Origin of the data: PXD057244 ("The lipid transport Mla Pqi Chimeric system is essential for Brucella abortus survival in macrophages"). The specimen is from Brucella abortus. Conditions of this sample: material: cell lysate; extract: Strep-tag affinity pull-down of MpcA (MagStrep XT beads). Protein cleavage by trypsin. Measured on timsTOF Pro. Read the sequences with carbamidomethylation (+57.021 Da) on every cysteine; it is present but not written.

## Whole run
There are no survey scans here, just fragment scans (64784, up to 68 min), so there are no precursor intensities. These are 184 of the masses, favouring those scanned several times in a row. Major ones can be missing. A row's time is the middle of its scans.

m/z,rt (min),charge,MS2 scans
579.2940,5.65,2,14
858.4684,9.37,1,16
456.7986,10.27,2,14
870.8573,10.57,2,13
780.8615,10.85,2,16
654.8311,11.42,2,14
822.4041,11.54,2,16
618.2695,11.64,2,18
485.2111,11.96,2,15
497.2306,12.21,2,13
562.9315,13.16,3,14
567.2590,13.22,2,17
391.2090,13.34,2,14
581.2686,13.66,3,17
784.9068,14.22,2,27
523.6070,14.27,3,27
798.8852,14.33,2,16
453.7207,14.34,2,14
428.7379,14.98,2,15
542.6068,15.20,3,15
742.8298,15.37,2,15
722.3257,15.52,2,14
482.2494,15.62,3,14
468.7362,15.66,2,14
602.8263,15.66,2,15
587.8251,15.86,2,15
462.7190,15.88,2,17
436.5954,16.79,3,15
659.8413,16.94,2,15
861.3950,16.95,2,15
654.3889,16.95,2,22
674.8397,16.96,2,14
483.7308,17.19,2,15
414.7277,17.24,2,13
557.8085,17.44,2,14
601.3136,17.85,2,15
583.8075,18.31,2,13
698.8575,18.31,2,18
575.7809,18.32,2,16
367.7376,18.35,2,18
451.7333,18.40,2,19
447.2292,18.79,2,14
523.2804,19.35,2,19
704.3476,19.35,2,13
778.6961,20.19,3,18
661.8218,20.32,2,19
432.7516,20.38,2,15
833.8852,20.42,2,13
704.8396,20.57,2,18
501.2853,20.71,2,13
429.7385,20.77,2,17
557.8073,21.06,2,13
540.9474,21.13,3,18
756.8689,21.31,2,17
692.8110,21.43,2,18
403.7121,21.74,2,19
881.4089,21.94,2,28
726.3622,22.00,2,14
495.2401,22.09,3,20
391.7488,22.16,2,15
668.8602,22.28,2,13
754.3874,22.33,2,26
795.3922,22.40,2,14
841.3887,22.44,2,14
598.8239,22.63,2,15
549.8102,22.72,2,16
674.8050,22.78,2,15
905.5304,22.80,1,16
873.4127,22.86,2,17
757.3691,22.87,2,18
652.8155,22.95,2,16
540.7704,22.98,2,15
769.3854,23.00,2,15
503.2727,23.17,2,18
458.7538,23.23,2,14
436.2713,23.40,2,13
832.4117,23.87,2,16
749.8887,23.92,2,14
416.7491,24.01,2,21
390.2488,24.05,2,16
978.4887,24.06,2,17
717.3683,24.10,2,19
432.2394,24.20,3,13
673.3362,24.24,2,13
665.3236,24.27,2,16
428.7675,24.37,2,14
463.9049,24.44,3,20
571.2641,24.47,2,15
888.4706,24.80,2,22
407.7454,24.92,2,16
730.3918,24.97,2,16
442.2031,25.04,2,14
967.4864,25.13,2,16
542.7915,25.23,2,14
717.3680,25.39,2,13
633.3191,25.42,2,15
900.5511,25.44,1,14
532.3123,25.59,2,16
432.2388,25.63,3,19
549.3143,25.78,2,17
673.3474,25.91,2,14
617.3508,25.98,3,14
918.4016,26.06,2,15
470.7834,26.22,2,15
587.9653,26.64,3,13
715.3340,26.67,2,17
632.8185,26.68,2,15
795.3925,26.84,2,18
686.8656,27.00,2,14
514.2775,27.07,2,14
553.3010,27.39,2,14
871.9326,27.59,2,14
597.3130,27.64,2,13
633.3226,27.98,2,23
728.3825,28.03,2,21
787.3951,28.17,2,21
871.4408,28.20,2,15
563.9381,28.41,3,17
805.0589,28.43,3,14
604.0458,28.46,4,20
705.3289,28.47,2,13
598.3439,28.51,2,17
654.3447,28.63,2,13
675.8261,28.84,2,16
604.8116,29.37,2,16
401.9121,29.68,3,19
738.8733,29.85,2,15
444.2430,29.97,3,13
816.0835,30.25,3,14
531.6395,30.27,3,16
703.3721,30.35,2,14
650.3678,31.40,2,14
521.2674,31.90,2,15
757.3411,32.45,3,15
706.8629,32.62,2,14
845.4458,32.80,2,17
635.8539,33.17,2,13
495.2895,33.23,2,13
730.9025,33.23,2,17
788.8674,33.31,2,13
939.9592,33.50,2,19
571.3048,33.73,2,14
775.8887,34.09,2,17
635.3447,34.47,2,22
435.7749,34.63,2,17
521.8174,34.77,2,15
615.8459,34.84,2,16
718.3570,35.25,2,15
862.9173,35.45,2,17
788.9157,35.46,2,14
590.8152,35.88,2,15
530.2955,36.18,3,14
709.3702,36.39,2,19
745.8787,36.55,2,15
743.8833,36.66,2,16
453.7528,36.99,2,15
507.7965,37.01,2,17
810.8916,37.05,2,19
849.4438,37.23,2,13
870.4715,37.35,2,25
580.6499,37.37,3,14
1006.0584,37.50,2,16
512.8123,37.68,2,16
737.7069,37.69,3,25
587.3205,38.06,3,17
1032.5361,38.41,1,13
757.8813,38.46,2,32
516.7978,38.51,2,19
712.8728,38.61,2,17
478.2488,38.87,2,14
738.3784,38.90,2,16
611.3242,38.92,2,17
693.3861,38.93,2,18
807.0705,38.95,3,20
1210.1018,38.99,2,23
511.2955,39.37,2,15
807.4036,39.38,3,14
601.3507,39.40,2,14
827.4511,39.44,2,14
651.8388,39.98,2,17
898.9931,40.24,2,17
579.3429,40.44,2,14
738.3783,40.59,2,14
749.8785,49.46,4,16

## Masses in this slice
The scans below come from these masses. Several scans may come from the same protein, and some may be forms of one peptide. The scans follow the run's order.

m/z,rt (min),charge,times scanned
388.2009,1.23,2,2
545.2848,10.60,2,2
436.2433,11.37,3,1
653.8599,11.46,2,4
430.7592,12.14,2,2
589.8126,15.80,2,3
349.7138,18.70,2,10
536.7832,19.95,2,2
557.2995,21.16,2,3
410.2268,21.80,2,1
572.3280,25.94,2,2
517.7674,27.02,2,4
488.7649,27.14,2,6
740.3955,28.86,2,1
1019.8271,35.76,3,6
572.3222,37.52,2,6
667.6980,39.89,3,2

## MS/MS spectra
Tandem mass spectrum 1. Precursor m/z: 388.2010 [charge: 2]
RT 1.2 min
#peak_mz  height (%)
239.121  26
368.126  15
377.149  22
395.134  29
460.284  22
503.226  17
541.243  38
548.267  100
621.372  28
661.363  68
Potential peptides: {"NLSNEAK": "65%"}
Protein: O-succinylhomoserine sulfhydrylase (metZ, Q57F53), if the peptide is right
Marked peaks:
548.267	y5
661.363	y6

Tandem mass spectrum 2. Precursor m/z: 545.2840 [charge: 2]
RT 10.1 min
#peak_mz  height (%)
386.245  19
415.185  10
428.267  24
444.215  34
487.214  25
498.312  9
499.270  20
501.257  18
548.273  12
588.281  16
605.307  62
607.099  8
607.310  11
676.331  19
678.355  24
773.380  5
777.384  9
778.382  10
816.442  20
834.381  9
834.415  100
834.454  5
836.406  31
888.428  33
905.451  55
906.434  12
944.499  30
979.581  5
Potential peptides: {"ALAGTAGNTSAR": "99%"}
Protein: Probable septum site-determining protein MinC (minC, Q577D3)
Marked peaks:
444.215	y10-H2O(2+)
501.257	y11-NH3(2+)
548.273	y5
588.281	y6-NH3
605.307	y6
676.331	y7
777.384	y8
834.415	y9
888.428	y10-NH3
905.451	y10

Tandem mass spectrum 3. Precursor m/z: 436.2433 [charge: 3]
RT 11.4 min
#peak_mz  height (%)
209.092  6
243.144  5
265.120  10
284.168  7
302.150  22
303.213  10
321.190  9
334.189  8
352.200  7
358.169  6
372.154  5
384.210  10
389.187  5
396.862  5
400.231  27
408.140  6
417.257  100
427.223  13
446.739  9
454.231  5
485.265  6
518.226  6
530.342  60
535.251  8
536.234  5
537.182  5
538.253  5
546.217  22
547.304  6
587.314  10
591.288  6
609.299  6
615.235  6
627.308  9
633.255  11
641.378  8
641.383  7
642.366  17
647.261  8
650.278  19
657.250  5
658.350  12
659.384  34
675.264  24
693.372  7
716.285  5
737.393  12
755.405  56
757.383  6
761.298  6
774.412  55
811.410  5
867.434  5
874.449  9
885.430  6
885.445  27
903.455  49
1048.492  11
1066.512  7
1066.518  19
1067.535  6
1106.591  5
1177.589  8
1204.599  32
Potential peptides: {"SLITHPATTTHK": "90%"}
Protein: O-succinylhomoserine sulfhydrylase (metZ, Q57F53)
Marked peaks:
284.168	y2
446.739	y8(2+)
587.314	y5
658.350	y6
737.393	y7-H2O
755.405	y7
874.449	y8-H2O
1106.591	y10
Likely also present: NKYEDEINKR/3 at m/z 436.89, with b2 243.144, y2 303.213, y3 417.257, y4 530.342, b4 535.251, b5 650.278, y5 659.384, y6 774.412, y7 903.455, y8 1066.512

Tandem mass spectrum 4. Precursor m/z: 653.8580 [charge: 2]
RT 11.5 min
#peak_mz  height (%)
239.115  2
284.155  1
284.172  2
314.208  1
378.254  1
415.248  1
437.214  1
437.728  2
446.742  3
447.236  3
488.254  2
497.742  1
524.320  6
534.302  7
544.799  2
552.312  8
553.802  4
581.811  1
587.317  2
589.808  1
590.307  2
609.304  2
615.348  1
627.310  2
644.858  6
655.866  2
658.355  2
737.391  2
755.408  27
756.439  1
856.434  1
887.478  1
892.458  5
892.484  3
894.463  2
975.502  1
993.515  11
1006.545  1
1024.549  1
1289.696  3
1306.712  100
Same neutral mass as scan 3, at another charge and at about the same time. Recurring here: that scan's y2, y5, y6, y7 and y8(2+).
Potential peptides: {"SLITHPATTTHK": "99%"}
Protein: O-succinylhomoserine sulfhydrylase (metZ, Q57F53)
Marked peaks:
284.172	y2
314.208	b3
415.248	b4
437.728	y8-H2O(2+)
446.742	y8(2+)
488.254	y9-H2O(2+)
524.320	a5
534.302	b5-H2O
544.799	y10-H2O(2+)
552.312	b5
553.802	y10(2+)
587.317	y5
609.304	internal PATTTH
644.858	precursor-H2O(2+)
658.355	y6
737.391	y7-H2O
755.408	y7
892.458	y8
975.502	y9-H2O
993.515	y9
1306.712	precursor

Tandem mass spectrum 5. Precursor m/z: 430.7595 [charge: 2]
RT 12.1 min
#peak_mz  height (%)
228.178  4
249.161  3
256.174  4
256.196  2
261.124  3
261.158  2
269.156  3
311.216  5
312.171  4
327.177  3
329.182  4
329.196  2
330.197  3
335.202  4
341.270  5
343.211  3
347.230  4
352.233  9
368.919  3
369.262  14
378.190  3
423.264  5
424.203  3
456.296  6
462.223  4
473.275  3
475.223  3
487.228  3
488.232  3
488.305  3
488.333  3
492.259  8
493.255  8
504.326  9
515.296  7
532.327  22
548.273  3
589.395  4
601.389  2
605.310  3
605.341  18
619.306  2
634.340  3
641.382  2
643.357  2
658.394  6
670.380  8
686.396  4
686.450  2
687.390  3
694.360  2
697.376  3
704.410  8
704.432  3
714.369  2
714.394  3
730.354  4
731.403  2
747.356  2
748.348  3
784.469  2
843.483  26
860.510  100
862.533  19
Potential peptides: {"RVIYPGR": "99%"}
Protein: O-succinylhomoserine sulfhydrylase (metZ, Q57F53)
Marked peaks:
228.178	a2
256.174	b2
312.171	y3-NH3
329.196	y3
341.270	a3
352.233	b3-NH3
369.262	b3
473.275	internal VIYP
475.223	y4-NH3
492.259	y4
515.296	b4-NH3
532.327	b4
605.341	y5
686.396	b6
687.390	y6-NH3
704.410	y6
860.510	precursor

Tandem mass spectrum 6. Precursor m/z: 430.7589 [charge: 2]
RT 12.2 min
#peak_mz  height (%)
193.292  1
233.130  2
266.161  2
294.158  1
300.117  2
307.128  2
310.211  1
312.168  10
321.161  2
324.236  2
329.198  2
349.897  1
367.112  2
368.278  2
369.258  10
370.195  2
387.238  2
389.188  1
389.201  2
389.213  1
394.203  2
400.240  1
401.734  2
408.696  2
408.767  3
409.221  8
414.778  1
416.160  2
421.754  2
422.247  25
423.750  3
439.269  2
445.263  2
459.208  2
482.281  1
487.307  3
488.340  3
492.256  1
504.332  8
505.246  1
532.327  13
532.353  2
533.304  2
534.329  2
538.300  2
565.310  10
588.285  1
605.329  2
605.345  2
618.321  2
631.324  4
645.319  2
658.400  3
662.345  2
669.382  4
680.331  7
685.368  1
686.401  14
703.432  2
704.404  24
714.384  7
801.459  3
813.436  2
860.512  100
Same precursor as scan 5 and at about the same time. Recurring here: that scan's b3, b4, b6, y3, y4, y5 and y6.
Potential peptides: {"RVIYPGR": "98%"}
Protein: O-succinylhomoserine sulfhydrylase (metZ, Q57F53)
Marked peaks:
312.168	y3-NH3
329.198	y3
369.258	b3
421.754	precursor-H2O(2+)
422.247	precursor-NH3(2+)
492.256	y4
504.332	a4
532.327	b4
605.345	y5
669.382	b6-NH3
686.401	b6
704.404	y6
860.512	precursor

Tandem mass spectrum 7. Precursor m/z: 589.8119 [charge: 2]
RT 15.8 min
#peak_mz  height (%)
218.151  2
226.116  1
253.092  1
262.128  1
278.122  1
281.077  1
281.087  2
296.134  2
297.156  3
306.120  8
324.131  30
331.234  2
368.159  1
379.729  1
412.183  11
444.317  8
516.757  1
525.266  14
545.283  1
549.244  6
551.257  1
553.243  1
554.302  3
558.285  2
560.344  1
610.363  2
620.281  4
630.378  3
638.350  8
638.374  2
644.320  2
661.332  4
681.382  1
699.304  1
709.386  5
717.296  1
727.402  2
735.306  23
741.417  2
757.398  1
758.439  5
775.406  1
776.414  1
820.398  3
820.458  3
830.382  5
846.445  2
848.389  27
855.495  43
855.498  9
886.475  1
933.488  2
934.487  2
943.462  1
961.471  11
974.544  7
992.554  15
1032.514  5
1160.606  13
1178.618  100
Potential peptides: {"ADHPQADIIAK": "99%"}
Protein: O-succinylhomoserine sulfhydrylase (metZ, Q57F53)
Marked peaks:
218.151	y2
253.092	internal DH
296.134	a3
297.156	internal PQA
306.120	b3-H2O
324.131	b3
331.234	y3
368.159	b7(2+)
379.729	y7(2+)
412.183	internal PQAD
444.317	y4
516.757	b10(2+)
525.266	internal PQADI
545.283	y10-H2O(2+)
549.244	b5
554.302	y10(2+)
620.281	b6
630.378	y6
638.350	internal PQADII
717.296	b7-H2O
735.306	b7
741.417	y7-NH3
758.439	y7
820.398	a8
830.382	b8-H2O
848.389	b8
855.495	y8
943.462	b9-H2O
961.471	b9
974.544	y9-H2O
992.554	y9
1032.514	b10
1178.618	precursor

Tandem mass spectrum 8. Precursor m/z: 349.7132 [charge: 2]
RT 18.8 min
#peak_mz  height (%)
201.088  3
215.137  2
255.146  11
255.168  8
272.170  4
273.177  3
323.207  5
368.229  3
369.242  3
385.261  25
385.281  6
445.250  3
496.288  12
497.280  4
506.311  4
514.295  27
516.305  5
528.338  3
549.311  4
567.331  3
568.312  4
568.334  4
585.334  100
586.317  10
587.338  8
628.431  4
Potential peptides: unassigned

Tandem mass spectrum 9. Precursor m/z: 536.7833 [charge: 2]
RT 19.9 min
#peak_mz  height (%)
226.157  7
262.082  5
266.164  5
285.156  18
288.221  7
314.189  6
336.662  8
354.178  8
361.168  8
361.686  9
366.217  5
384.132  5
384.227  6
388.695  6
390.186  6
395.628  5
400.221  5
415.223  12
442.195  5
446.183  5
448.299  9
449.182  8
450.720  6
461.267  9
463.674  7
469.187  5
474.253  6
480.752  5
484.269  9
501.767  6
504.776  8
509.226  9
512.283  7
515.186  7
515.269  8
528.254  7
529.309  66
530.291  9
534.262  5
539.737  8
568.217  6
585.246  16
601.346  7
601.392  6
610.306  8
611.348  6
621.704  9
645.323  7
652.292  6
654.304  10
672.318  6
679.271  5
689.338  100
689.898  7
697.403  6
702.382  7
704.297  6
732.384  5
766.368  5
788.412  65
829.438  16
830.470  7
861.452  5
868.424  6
Potential peptides: {"ANVVCPGSIR": "90%"}
Protein: Oxidoreductase, short-chain dehydrogenase/reductase family (BruAb2_0486, Q578M6)
Marked peaks:
285.156	b3
336.662	y6-NH3(2+)
366.217	b4-H2O
384.227	b4
512.283	y5-NH3
529.309	y5
672.318	y6-NH3
689.338	y6
788.412	y7

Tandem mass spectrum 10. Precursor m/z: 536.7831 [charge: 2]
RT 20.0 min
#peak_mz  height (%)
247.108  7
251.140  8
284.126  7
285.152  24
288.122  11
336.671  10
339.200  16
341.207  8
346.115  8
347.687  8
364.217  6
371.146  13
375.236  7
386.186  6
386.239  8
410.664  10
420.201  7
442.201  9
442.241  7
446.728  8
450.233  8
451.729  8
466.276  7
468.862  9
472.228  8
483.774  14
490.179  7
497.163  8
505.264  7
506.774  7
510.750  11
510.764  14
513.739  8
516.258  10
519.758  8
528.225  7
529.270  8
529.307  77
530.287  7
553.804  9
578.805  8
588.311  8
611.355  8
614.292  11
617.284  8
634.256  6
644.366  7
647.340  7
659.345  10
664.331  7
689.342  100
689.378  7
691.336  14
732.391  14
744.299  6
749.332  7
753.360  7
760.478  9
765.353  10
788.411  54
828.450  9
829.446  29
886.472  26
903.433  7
The same precursor as scan 9 and at about the same time. Recurring here: that scan's y5, y6 and y7.
Potential peptides: {"ANVVCPGSIR": "90%"}
Protein: Oxidoreductase, short-chain dehydrogenase/reductase family (BruAb2_0486, Q578M6)
Marked peaks:
375.236	y3
529.307	y5
689.342	y6
788.411	y7

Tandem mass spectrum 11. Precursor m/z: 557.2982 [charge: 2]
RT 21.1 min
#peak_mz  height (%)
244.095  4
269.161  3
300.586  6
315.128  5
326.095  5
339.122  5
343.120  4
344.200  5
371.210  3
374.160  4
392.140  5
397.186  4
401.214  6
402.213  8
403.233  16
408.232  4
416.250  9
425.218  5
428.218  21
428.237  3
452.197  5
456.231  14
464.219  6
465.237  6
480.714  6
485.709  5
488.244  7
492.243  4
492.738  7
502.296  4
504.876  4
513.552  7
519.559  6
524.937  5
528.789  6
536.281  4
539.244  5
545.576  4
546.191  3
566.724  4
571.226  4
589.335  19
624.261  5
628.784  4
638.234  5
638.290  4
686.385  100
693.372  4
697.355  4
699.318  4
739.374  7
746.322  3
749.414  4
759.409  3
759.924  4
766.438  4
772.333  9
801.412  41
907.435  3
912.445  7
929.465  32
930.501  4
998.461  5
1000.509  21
Potential peptides: {"IAQDPSVLDR": "99%"}
Protein: Oxidoreductase, short-chain dehydrogenase/reductase family (BruAb2_0486, Q578M6)
Marked peaks:
244.095	internal QD
401.214	y7(2+)
403.233	y3
428.218	b4
456.231	y8-H2O(2+)
465.237	y8(2+)
492.243	y9-NH3(2+)
502.296	y4
589.335	y5
686.385	y6
801.412	y7
912.445	y8-NH3
929.465	y8
1000.509	y9

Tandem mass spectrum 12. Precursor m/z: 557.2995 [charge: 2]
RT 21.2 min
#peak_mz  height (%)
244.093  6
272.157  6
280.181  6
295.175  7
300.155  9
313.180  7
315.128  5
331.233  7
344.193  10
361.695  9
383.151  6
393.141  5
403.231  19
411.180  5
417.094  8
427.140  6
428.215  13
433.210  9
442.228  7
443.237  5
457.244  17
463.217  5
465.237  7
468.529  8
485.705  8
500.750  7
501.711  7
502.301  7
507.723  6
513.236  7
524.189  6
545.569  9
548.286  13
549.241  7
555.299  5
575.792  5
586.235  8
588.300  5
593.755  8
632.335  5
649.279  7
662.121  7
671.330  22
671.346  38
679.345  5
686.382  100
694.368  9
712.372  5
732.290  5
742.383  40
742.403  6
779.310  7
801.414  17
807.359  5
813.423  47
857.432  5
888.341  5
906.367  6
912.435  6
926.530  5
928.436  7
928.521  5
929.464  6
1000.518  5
The same precursor as scan 11 and at about the same time. Recurring here: scan 11's b4, y3, y4, y6, y7, y8, y8(2+) and y9.
Potential peptides: {"IAQDPSVLDR": "99%"}
Protein: Oxidoreductase, short-chain dehydrogenase/reductase family (BruAb2_0486, Q578M6)
Marked peaks:
295.175	y5(2+)
315.128	internal AQD
403.231	y3
411.180	b4-NH3
428.215	b4
465.237	y8(2+)
500.750	y9(2+)
502.301	y4
548.286	precursor-H2O(2+)
686.382	y6
801.414	y7
912.435	y8-NH3
929.464	y8
1000.518	y9
Likely also present: DAIAANPDIGR/2 at m/z 556.79, with b3 300.155, b5 442.228, y6 671.346, y7 742.383, y8 813.423

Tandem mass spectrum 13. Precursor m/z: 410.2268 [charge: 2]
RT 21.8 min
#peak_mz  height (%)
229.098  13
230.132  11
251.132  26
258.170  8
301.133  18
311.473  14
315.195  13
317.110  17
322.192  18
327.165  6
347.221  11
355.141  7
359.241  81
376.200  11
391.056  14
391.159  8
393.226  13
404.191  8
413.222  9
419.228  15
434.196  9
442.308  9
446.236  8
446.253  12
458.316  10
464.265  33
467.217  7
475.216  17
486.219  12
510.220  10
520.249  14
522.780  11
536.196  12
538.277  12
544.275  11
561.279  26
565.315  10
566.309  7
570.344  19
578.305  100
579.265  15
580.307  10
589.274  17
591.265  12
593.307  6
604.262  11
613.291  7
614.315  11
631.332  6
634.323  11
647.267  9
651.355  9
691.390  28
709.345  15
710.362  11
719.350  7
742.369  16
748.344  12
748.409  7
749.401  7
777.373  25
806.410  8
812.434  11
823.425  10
Potential peptides: {"AGINAFAR": "99%"}
Protein: Oxidoreductase, short-chain dehydrogenase/reductase family (BruAb2_0486, Q578M6)
Marked peaks:
376.200	y3-NH3
393.226	y3
404.191	internal NAFA
446.253	y4-H2O
464.265	y4
561.279	y5-NH3
578.305	y5
691.390	y6
748.409	y7

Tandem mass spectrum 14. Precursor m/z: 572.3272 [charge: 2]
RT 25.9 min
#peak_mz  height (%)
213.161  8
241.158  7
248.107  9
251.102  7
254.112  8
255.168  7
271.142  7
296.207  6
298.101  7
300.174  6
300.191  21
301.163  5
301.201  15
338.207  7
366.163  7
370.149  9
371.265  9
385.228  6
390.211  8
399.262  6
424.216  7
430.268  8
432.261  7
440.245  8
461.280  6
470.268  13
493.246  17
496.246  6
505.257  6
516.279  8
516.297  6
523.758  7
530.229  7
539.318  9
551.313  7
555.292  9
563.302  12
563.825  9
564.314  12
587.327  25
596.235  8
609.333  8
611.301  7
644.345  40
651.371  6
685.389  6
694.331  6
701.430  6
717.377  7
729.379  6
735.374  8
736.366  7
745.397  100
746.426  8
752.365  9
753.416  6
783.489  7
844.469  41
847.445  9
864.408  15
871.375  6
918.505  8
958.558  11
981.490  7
Potential peptides: {"SVLVTGAGGGLGR": "99%"}
Protein: Oxidoreductase, short-chain dehydrogenase/reductase family (BruAb2_0486, Q578M6)
Marked peaks:
300.191	b3
371.265	a4
399.262	b4
470.268	y11-H2O(2+)
516.297	y6
539.318	b6-H2O
563.825	precursor-NH3(2+)
587.327	y7
644.345	y8
685.389	b8
745.397	y9
844.469	y10

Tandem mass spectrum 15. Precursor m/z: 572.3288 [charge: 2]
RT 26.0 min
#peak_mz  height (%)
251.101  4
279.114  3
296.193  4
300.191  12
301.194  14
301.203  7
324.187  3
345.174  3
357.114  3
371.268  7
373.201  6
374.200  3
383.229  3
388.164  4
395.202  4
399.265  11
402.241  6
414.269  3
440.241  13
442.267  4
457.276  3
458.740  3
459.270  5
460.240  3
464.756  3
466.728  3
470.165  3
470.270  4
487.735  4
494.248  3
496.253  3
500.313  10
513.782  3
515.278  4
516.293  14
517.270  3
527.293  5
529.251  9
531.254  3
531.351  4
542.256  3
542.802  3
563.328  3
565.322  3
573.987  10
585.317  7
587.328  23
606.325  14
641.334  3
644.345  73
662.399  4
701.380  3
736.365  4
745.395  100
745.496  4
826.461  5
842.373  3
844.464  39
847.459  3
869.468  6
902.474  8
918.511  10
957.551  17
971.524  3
Same precursor as scan 14 and at about the same time. Shared peaks include scan 14's b3, b4, y6, y7, y8, y9 and y10.
Potential peptides: {"SVLVTGAGGGLGR": "99%"}
Protein: Oxidoreductase, short-chain dehydrogenase/reductase family (BruAb2_0486, Q578M6)
Marked peaks:
300.191	b3
371.268	a4
373.201	y9(2+)
399.265	b4
402.241	y4
459.270	y5
470.270	y11-H2O(2+)
500.313	b5
516.293	y6
563.328	precursor-H2O(2+)
587.328	y7
644.345	y8
745.395	y9
826.461	y10-H2O
844.464	y10
957.551	y11

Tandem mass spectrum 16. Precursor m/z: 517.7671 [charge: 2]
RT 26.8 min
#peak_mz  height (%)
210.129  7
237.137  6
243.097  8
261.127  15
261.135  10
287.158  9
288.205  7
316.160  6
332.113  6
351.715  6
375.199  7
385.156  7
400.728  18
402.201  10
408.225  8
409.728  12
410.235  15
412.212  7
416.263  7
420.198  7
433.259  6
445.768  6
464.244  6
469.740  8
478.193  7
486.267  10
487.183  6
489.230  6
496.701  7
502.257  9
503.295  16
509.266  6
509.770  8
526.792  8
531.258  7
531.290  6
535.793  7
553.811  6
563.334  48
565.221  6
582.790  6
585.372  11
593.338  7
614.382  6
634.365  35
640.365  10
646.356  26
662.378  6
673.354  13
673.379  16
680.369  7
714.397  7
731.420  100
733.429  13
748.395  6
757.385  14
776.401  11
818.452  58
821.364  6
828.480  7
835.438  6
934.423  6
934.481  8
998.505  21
Potential peptides: {"TDSPAFQLR": "99%"}
Protein: Peptidase M48 domain-containing protein (BruAb1_0921, Q57DJ9)
Marked peaks:
288.205	y2
400.728	y7-H2O(2+)
409.728	y7(2+)
416.263	y3
563.334	y4
634.365	y5
714.397	y6-NH3
731.420	y6
818.452	y7

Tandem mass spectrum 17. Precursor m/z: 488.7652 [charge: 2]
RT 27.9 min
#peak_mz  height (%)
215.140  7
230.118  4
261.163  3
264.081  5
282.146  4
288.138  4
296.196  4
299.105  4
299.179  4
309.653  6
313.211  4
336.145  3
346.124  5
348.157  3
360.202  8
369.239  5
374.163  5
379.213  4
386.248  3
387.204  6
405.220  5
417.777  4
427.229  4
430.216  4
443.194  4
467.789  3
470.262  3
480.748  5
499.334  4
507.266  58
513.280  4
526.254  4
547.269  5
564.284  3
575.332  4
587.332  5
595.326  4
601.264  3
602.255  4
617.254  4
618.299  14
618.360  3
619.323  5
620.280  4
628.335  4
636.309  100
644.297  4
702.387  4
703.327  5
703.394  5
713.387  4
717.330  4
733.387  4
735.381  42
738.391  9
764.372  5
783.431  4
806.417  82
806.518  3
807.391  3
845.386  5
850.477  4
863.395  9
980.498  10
Potential peptides: {"GIAVEFGQR": "99%"}
Protein: Oxidoreductase, short-chain dehydrogenase/reductase family (BruAb2_0486, Q578M6)
Marked peaks:
309.653	y5-H2O(2+)
360.202	y3
470.262	b5
507.266	y4
618.299	y5-H2O
636.309	y5
735.381	y6
806.417	y7

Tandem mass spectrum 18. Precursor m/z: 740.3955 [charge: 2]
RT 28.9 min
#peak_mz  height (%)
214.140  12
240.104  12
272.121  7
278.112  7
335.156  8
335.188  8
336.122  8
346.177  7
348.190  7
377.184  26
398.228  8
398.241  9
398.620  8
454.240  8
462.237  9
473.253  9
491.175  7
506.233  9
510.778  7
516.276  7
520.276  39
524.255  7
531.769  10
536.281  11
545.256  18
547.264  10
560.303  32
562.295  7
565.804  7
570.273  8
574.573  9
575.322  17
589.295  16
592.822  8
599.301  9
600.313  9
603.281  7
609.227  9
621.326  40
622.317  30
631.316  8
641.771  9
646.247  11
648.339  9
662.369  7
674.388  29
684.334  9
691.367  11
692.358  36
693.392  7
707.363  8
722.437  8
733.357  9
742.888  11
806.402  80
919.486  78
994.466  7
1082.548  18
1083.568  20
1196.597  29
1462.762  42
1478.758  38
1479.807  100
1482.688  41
Potential peptides: {"LAVNYLNATGQSTK": "99%"}
Protein: Peptidase M48 domain-containing protein (BruAb1_0921, Q57DJ9)
Marked peaks:
377.184	internal VNY
398.241	b4
462.237	internal YLNA
520.276	y5
621.326	y6
648.339	y12(2+)
674.388	b6
692.358	y7
806.402	y8
919.486	y9
1082.548	y10
1196.597	y11

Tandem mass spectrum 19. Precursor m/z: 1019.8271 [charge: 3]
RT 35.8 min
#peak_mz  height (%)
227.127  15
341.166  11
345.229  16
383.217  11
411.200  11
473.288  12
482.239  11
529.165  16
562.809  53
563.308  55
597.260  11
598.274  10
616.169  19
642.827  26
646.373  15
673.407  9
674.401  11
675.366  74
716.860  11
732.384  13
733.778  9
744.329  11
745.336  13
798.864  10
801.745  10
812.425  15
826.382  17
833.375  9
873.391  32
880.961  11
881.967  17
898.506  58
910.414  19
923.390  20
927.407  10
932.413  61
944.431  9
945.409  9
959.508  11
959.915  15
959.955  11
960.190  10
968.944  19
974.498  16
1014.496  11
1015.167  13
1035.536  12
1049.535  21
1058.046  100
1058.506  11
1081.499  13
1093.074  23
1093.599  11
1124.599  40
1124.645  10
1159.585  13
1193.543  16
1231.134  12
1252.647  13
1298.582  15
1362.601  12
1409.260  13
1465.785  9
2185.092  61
Potential peptides: {"GGQPAADFEAPAGEPQANPGAPEPQISQAVR": "90%"}
Protein: Probable septum site-determining protein MinC (minC, Q577D3)
Marked peaks:
345.229	y3
411.200	b5
473.288	y4
482.239	b6
562.809	y10(2+)
563.308	y10(2+) 13C
597.260	b7
673.407	y6
675.366	y13(2+)
732.384	y14(2+)
744.329	b8
873.391	b9
898.506	y8
1093.074	y22(2+)
1124.599	y10
1252.647	y12
1298.582	b14
2185.092	y22

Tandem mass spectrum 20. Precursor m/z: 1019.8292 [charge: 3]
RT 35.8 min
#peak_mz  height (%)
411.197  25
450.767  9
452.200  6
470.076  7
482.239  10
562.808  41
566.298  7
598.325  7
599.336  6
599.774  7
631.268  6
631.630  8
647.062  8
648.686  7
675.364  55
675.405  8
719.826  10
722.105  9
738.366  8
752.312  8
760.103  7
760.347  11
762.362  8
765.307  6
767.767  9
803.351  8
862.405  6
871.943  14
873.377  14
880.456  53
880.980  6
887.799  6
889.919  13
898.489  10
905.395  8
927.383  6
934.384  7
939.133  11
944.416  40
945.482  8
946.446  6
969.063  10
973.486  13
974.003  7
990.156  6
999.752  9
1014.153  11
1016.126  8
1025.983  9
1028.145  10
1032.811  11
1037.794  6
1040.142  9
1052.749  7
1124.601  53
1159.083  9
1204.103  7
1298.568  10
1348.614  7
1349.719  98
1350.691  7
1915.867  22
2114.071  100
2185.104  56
The same precursor as scan 19 and at about the same time. The peaks in common include scan 19's b5, b6, b9, b14, y10, y10(2+), y13(2+) and y22.
Potential peptides: {"GGQPAADFEAPAGEPQANPGAPEPQISQAVR": "90%"}
Protein: Probable septum site-determining protein MinC (minC, Q577D3)
Marked peaks:
411.197	b5
482.239	b6
562.808	y10(2+)
598.325	y11(2+)
675.364	y13(2+)
871.943	y17-NH3(2+)
873.377	b9
880.456	y17(2+)
927.383	b10-NH3
939.133	y28(3+)
944.416	b10
973.486	y19(2+)
1014.153	precursor-NH3(3+)
1124.601	y10
1298.568	b14
1349.719	y13
1915.867	b21-H2O
2114.071	y21
2185.104	y22

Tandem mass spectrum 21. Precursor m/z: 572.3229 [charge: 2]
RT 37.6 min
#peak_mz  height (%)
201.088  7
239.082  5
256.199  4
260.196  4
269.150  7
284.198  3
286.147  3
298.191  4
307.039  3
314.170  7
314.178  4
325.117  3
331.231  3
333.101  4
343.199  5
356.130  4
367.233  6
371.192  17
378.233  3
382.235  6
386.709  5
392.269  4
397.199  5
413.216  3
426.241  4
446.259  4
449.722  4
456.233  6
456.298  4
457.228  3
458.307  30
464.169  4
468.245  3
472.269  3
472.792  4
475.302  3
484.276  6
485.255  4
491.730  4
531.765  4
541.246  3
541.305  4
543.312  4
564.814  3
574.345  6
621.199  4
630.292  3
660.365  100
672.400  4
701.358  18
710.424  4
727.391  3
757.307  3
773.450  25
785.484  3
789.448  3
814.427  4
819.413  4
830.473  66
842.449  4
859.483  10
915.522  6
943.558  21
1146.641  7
Potential peptides: {"AELGISDGLLR": "99%"}
Protein: O-succinylhomoserine sulfhydrylase (metZ, Q57F53)
Marked peaks:
201.088	b2
284.198	internal LGI
314.170	b3
343.199	a4
371.192	b4
458.307	y4
484.276	b5
660.365	y6
773.450	y7
830.473	y8
943.558	y9

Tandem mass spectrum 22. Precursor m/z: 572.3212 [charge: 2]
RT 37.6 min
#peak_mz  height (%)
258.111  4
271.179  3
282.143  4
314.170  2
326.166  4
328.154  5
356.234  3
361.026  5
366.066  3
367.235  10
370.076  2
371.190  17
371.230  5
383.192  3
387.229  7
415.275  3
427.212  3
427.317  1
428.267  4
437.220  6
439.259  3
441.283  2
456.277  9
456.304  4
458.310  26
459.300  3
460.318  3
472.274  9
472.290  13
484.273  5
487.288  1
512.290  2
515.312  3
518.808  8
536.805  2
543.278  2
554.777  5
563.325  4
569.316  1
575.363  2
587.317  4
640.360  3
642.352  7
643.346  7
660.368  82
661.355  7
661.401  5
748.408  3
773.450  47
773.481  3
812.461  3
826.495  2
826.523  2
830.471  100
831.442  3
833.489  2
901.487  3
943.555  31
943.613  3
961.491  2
The same precursor as scan 21 and at about the same time. Shared peaks include that scan's b3, b4, b5, y4, y6, y7, y8 and y9.
Potential peptides: {"AELGISDGLLR": "99%"}
Protein: O-succinylhomoserine sulfhydrylase (metZ, Q57F53)
Marked peaks:
271.179	y2-NH3
314.170	b3
371.190	b4
371.230	internal LGIS
387.229	y7(2+)
441.283	y4-NH3
458.310	y4
472.290	y9(2+)
484.273	b5
536.805	y10(2+)
563.325	precursor-H2O(2+)
642.352	y6-H2O
643.346	y6-NH3
660.368	y6
773.450	y7
812.461	y8-H2O
830.471	y8
943.555	y9

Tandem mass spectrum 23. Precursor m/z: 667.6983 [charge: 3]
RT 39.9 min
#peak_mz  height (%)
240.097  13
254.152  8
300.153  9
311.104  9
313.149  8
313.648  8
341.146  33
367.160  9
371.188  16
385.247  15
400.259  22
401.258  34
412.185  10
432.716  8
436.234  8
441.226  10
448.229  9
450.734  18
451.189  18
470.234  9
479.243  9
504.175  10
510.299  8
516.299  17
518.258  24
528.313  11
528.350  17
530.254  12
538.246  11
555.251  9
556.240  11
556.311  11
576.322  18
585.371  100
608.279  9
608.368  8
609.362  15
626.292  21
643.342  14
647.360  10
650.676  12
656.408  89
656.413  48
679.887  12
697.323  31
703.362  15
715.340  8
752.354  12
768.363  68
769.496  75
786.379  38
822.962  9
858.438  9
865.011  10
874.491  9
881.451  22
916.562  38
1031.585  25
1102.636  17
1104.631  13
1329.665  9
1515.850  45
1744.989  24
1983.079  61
Potential peptides: {"QQTQSAAAIADFLAGKPGVK": "99%"}
Protein: O-succinylhomoserine sulfhydrylase (metZ, Q57F53)
Marked peaks:
240.097	b2-NH3
254.152	internal PGV
341.146	b3-NH3
385.247	y8(2+)
400.259	y4
516.299	y10(2+)
528.350	y5
555.251	b5-H2O
556.240	b5-NH3
585.371	y6
608.368	y12(2+)
626.292	b6-H2O
656.408	y7
697.323	b7-H2O
715.340	b7
768.363	b8-H2O
769.496	y8
786.379	b8
881.451	b9-H2O
916.562	y9
1031.585	y10
1102.636	y11
1515.850	y16
1744.989	y18

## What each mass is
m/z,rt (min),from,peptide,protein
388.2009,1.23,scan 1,NLSNEAK (uncertain),"metZ, if the peptide is right"
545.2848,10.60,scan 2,ALAGTAGNTSAR,minC
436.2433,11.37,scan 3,SLITHPATTTHK,metZ
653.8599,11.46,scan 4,SLITHPATTTHK,metZ
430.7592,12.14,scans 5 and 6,RVIYPGR,metZ
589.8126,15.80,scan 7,ADHPQADIIAK,metZ
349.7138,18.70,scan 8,unlabelled,-
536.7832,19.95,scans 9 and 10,ANVVCPGSIR,"Oxidoreductase, short-chain dehydrogenase/reductase family (Q578M6)"
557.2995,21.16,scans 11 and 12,IAQDPSVLDR,"Oxidoreductase, short-chain dehydrogenase/reductase family (Q578M6)"
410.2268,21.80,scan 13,AGINAFAR,"Oxidoreductase, short-chain dehydrogenase/reductase family (Q578M6)"
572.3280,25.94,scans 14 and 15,SVLVTGAGGGLGR,"Oxidoreductase, short-chain dehydrogenase/reductase family (Q578M6)"
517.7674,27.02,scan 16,TDSPAFQLR,Peptidase M48 domain-containing protein (Q57DJ9)
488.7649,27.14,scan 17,GIAVEFGQR,"Oxidoreductase, short-chain dehydrogenase/reductase family (Q578M6)"
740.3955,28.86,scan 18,LAVNYLNATGQSTK,Peptidase M48 domain-containing protein (Q57DJ9)
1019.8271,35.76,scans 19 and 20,GGQPAADFEAPAGEPQANPGAPEPQISQAVR,minC
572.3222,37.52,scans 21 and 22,AELGISDGLLR,metZ
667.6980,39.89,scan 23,QQTQSAAAIADFLAGKPGVK,metZ

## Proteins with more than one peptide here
- Scans 2, 19 and 20: 2 peptides of Probable septum site-determining protein MinC (minC, Q577D3). These scans cover residues 106-136 and 195-206 of its 253 residues.
- Scans 3, 4, 5, 6, 7, 21, 22 and 23: 5 peptides of O-succinylhomoserine sulfhydrylase (metZ, Q57F53). These scans cover residues 267-304, 345-356 and 364-374 of its 398 residues. Scan 1 may belong here too.
- Scans 9, 10, 11, 12, 13, 14, 15 and 17: 5 peptides of Oxidoreductase, short-chain dehydrogenase/reductase family (BruAb2_0486, Q578M6). These scans cover residues 11-23, 154-170, 174-183 and 191-200 of its 257 residues.
- Scans 16 and 18: 2 peptides of Peptidase M48 domain-containing protein (BruAb1_0921, Q57DJ9). These scans cover residues 198-211 and 261-269 of its 471 residues.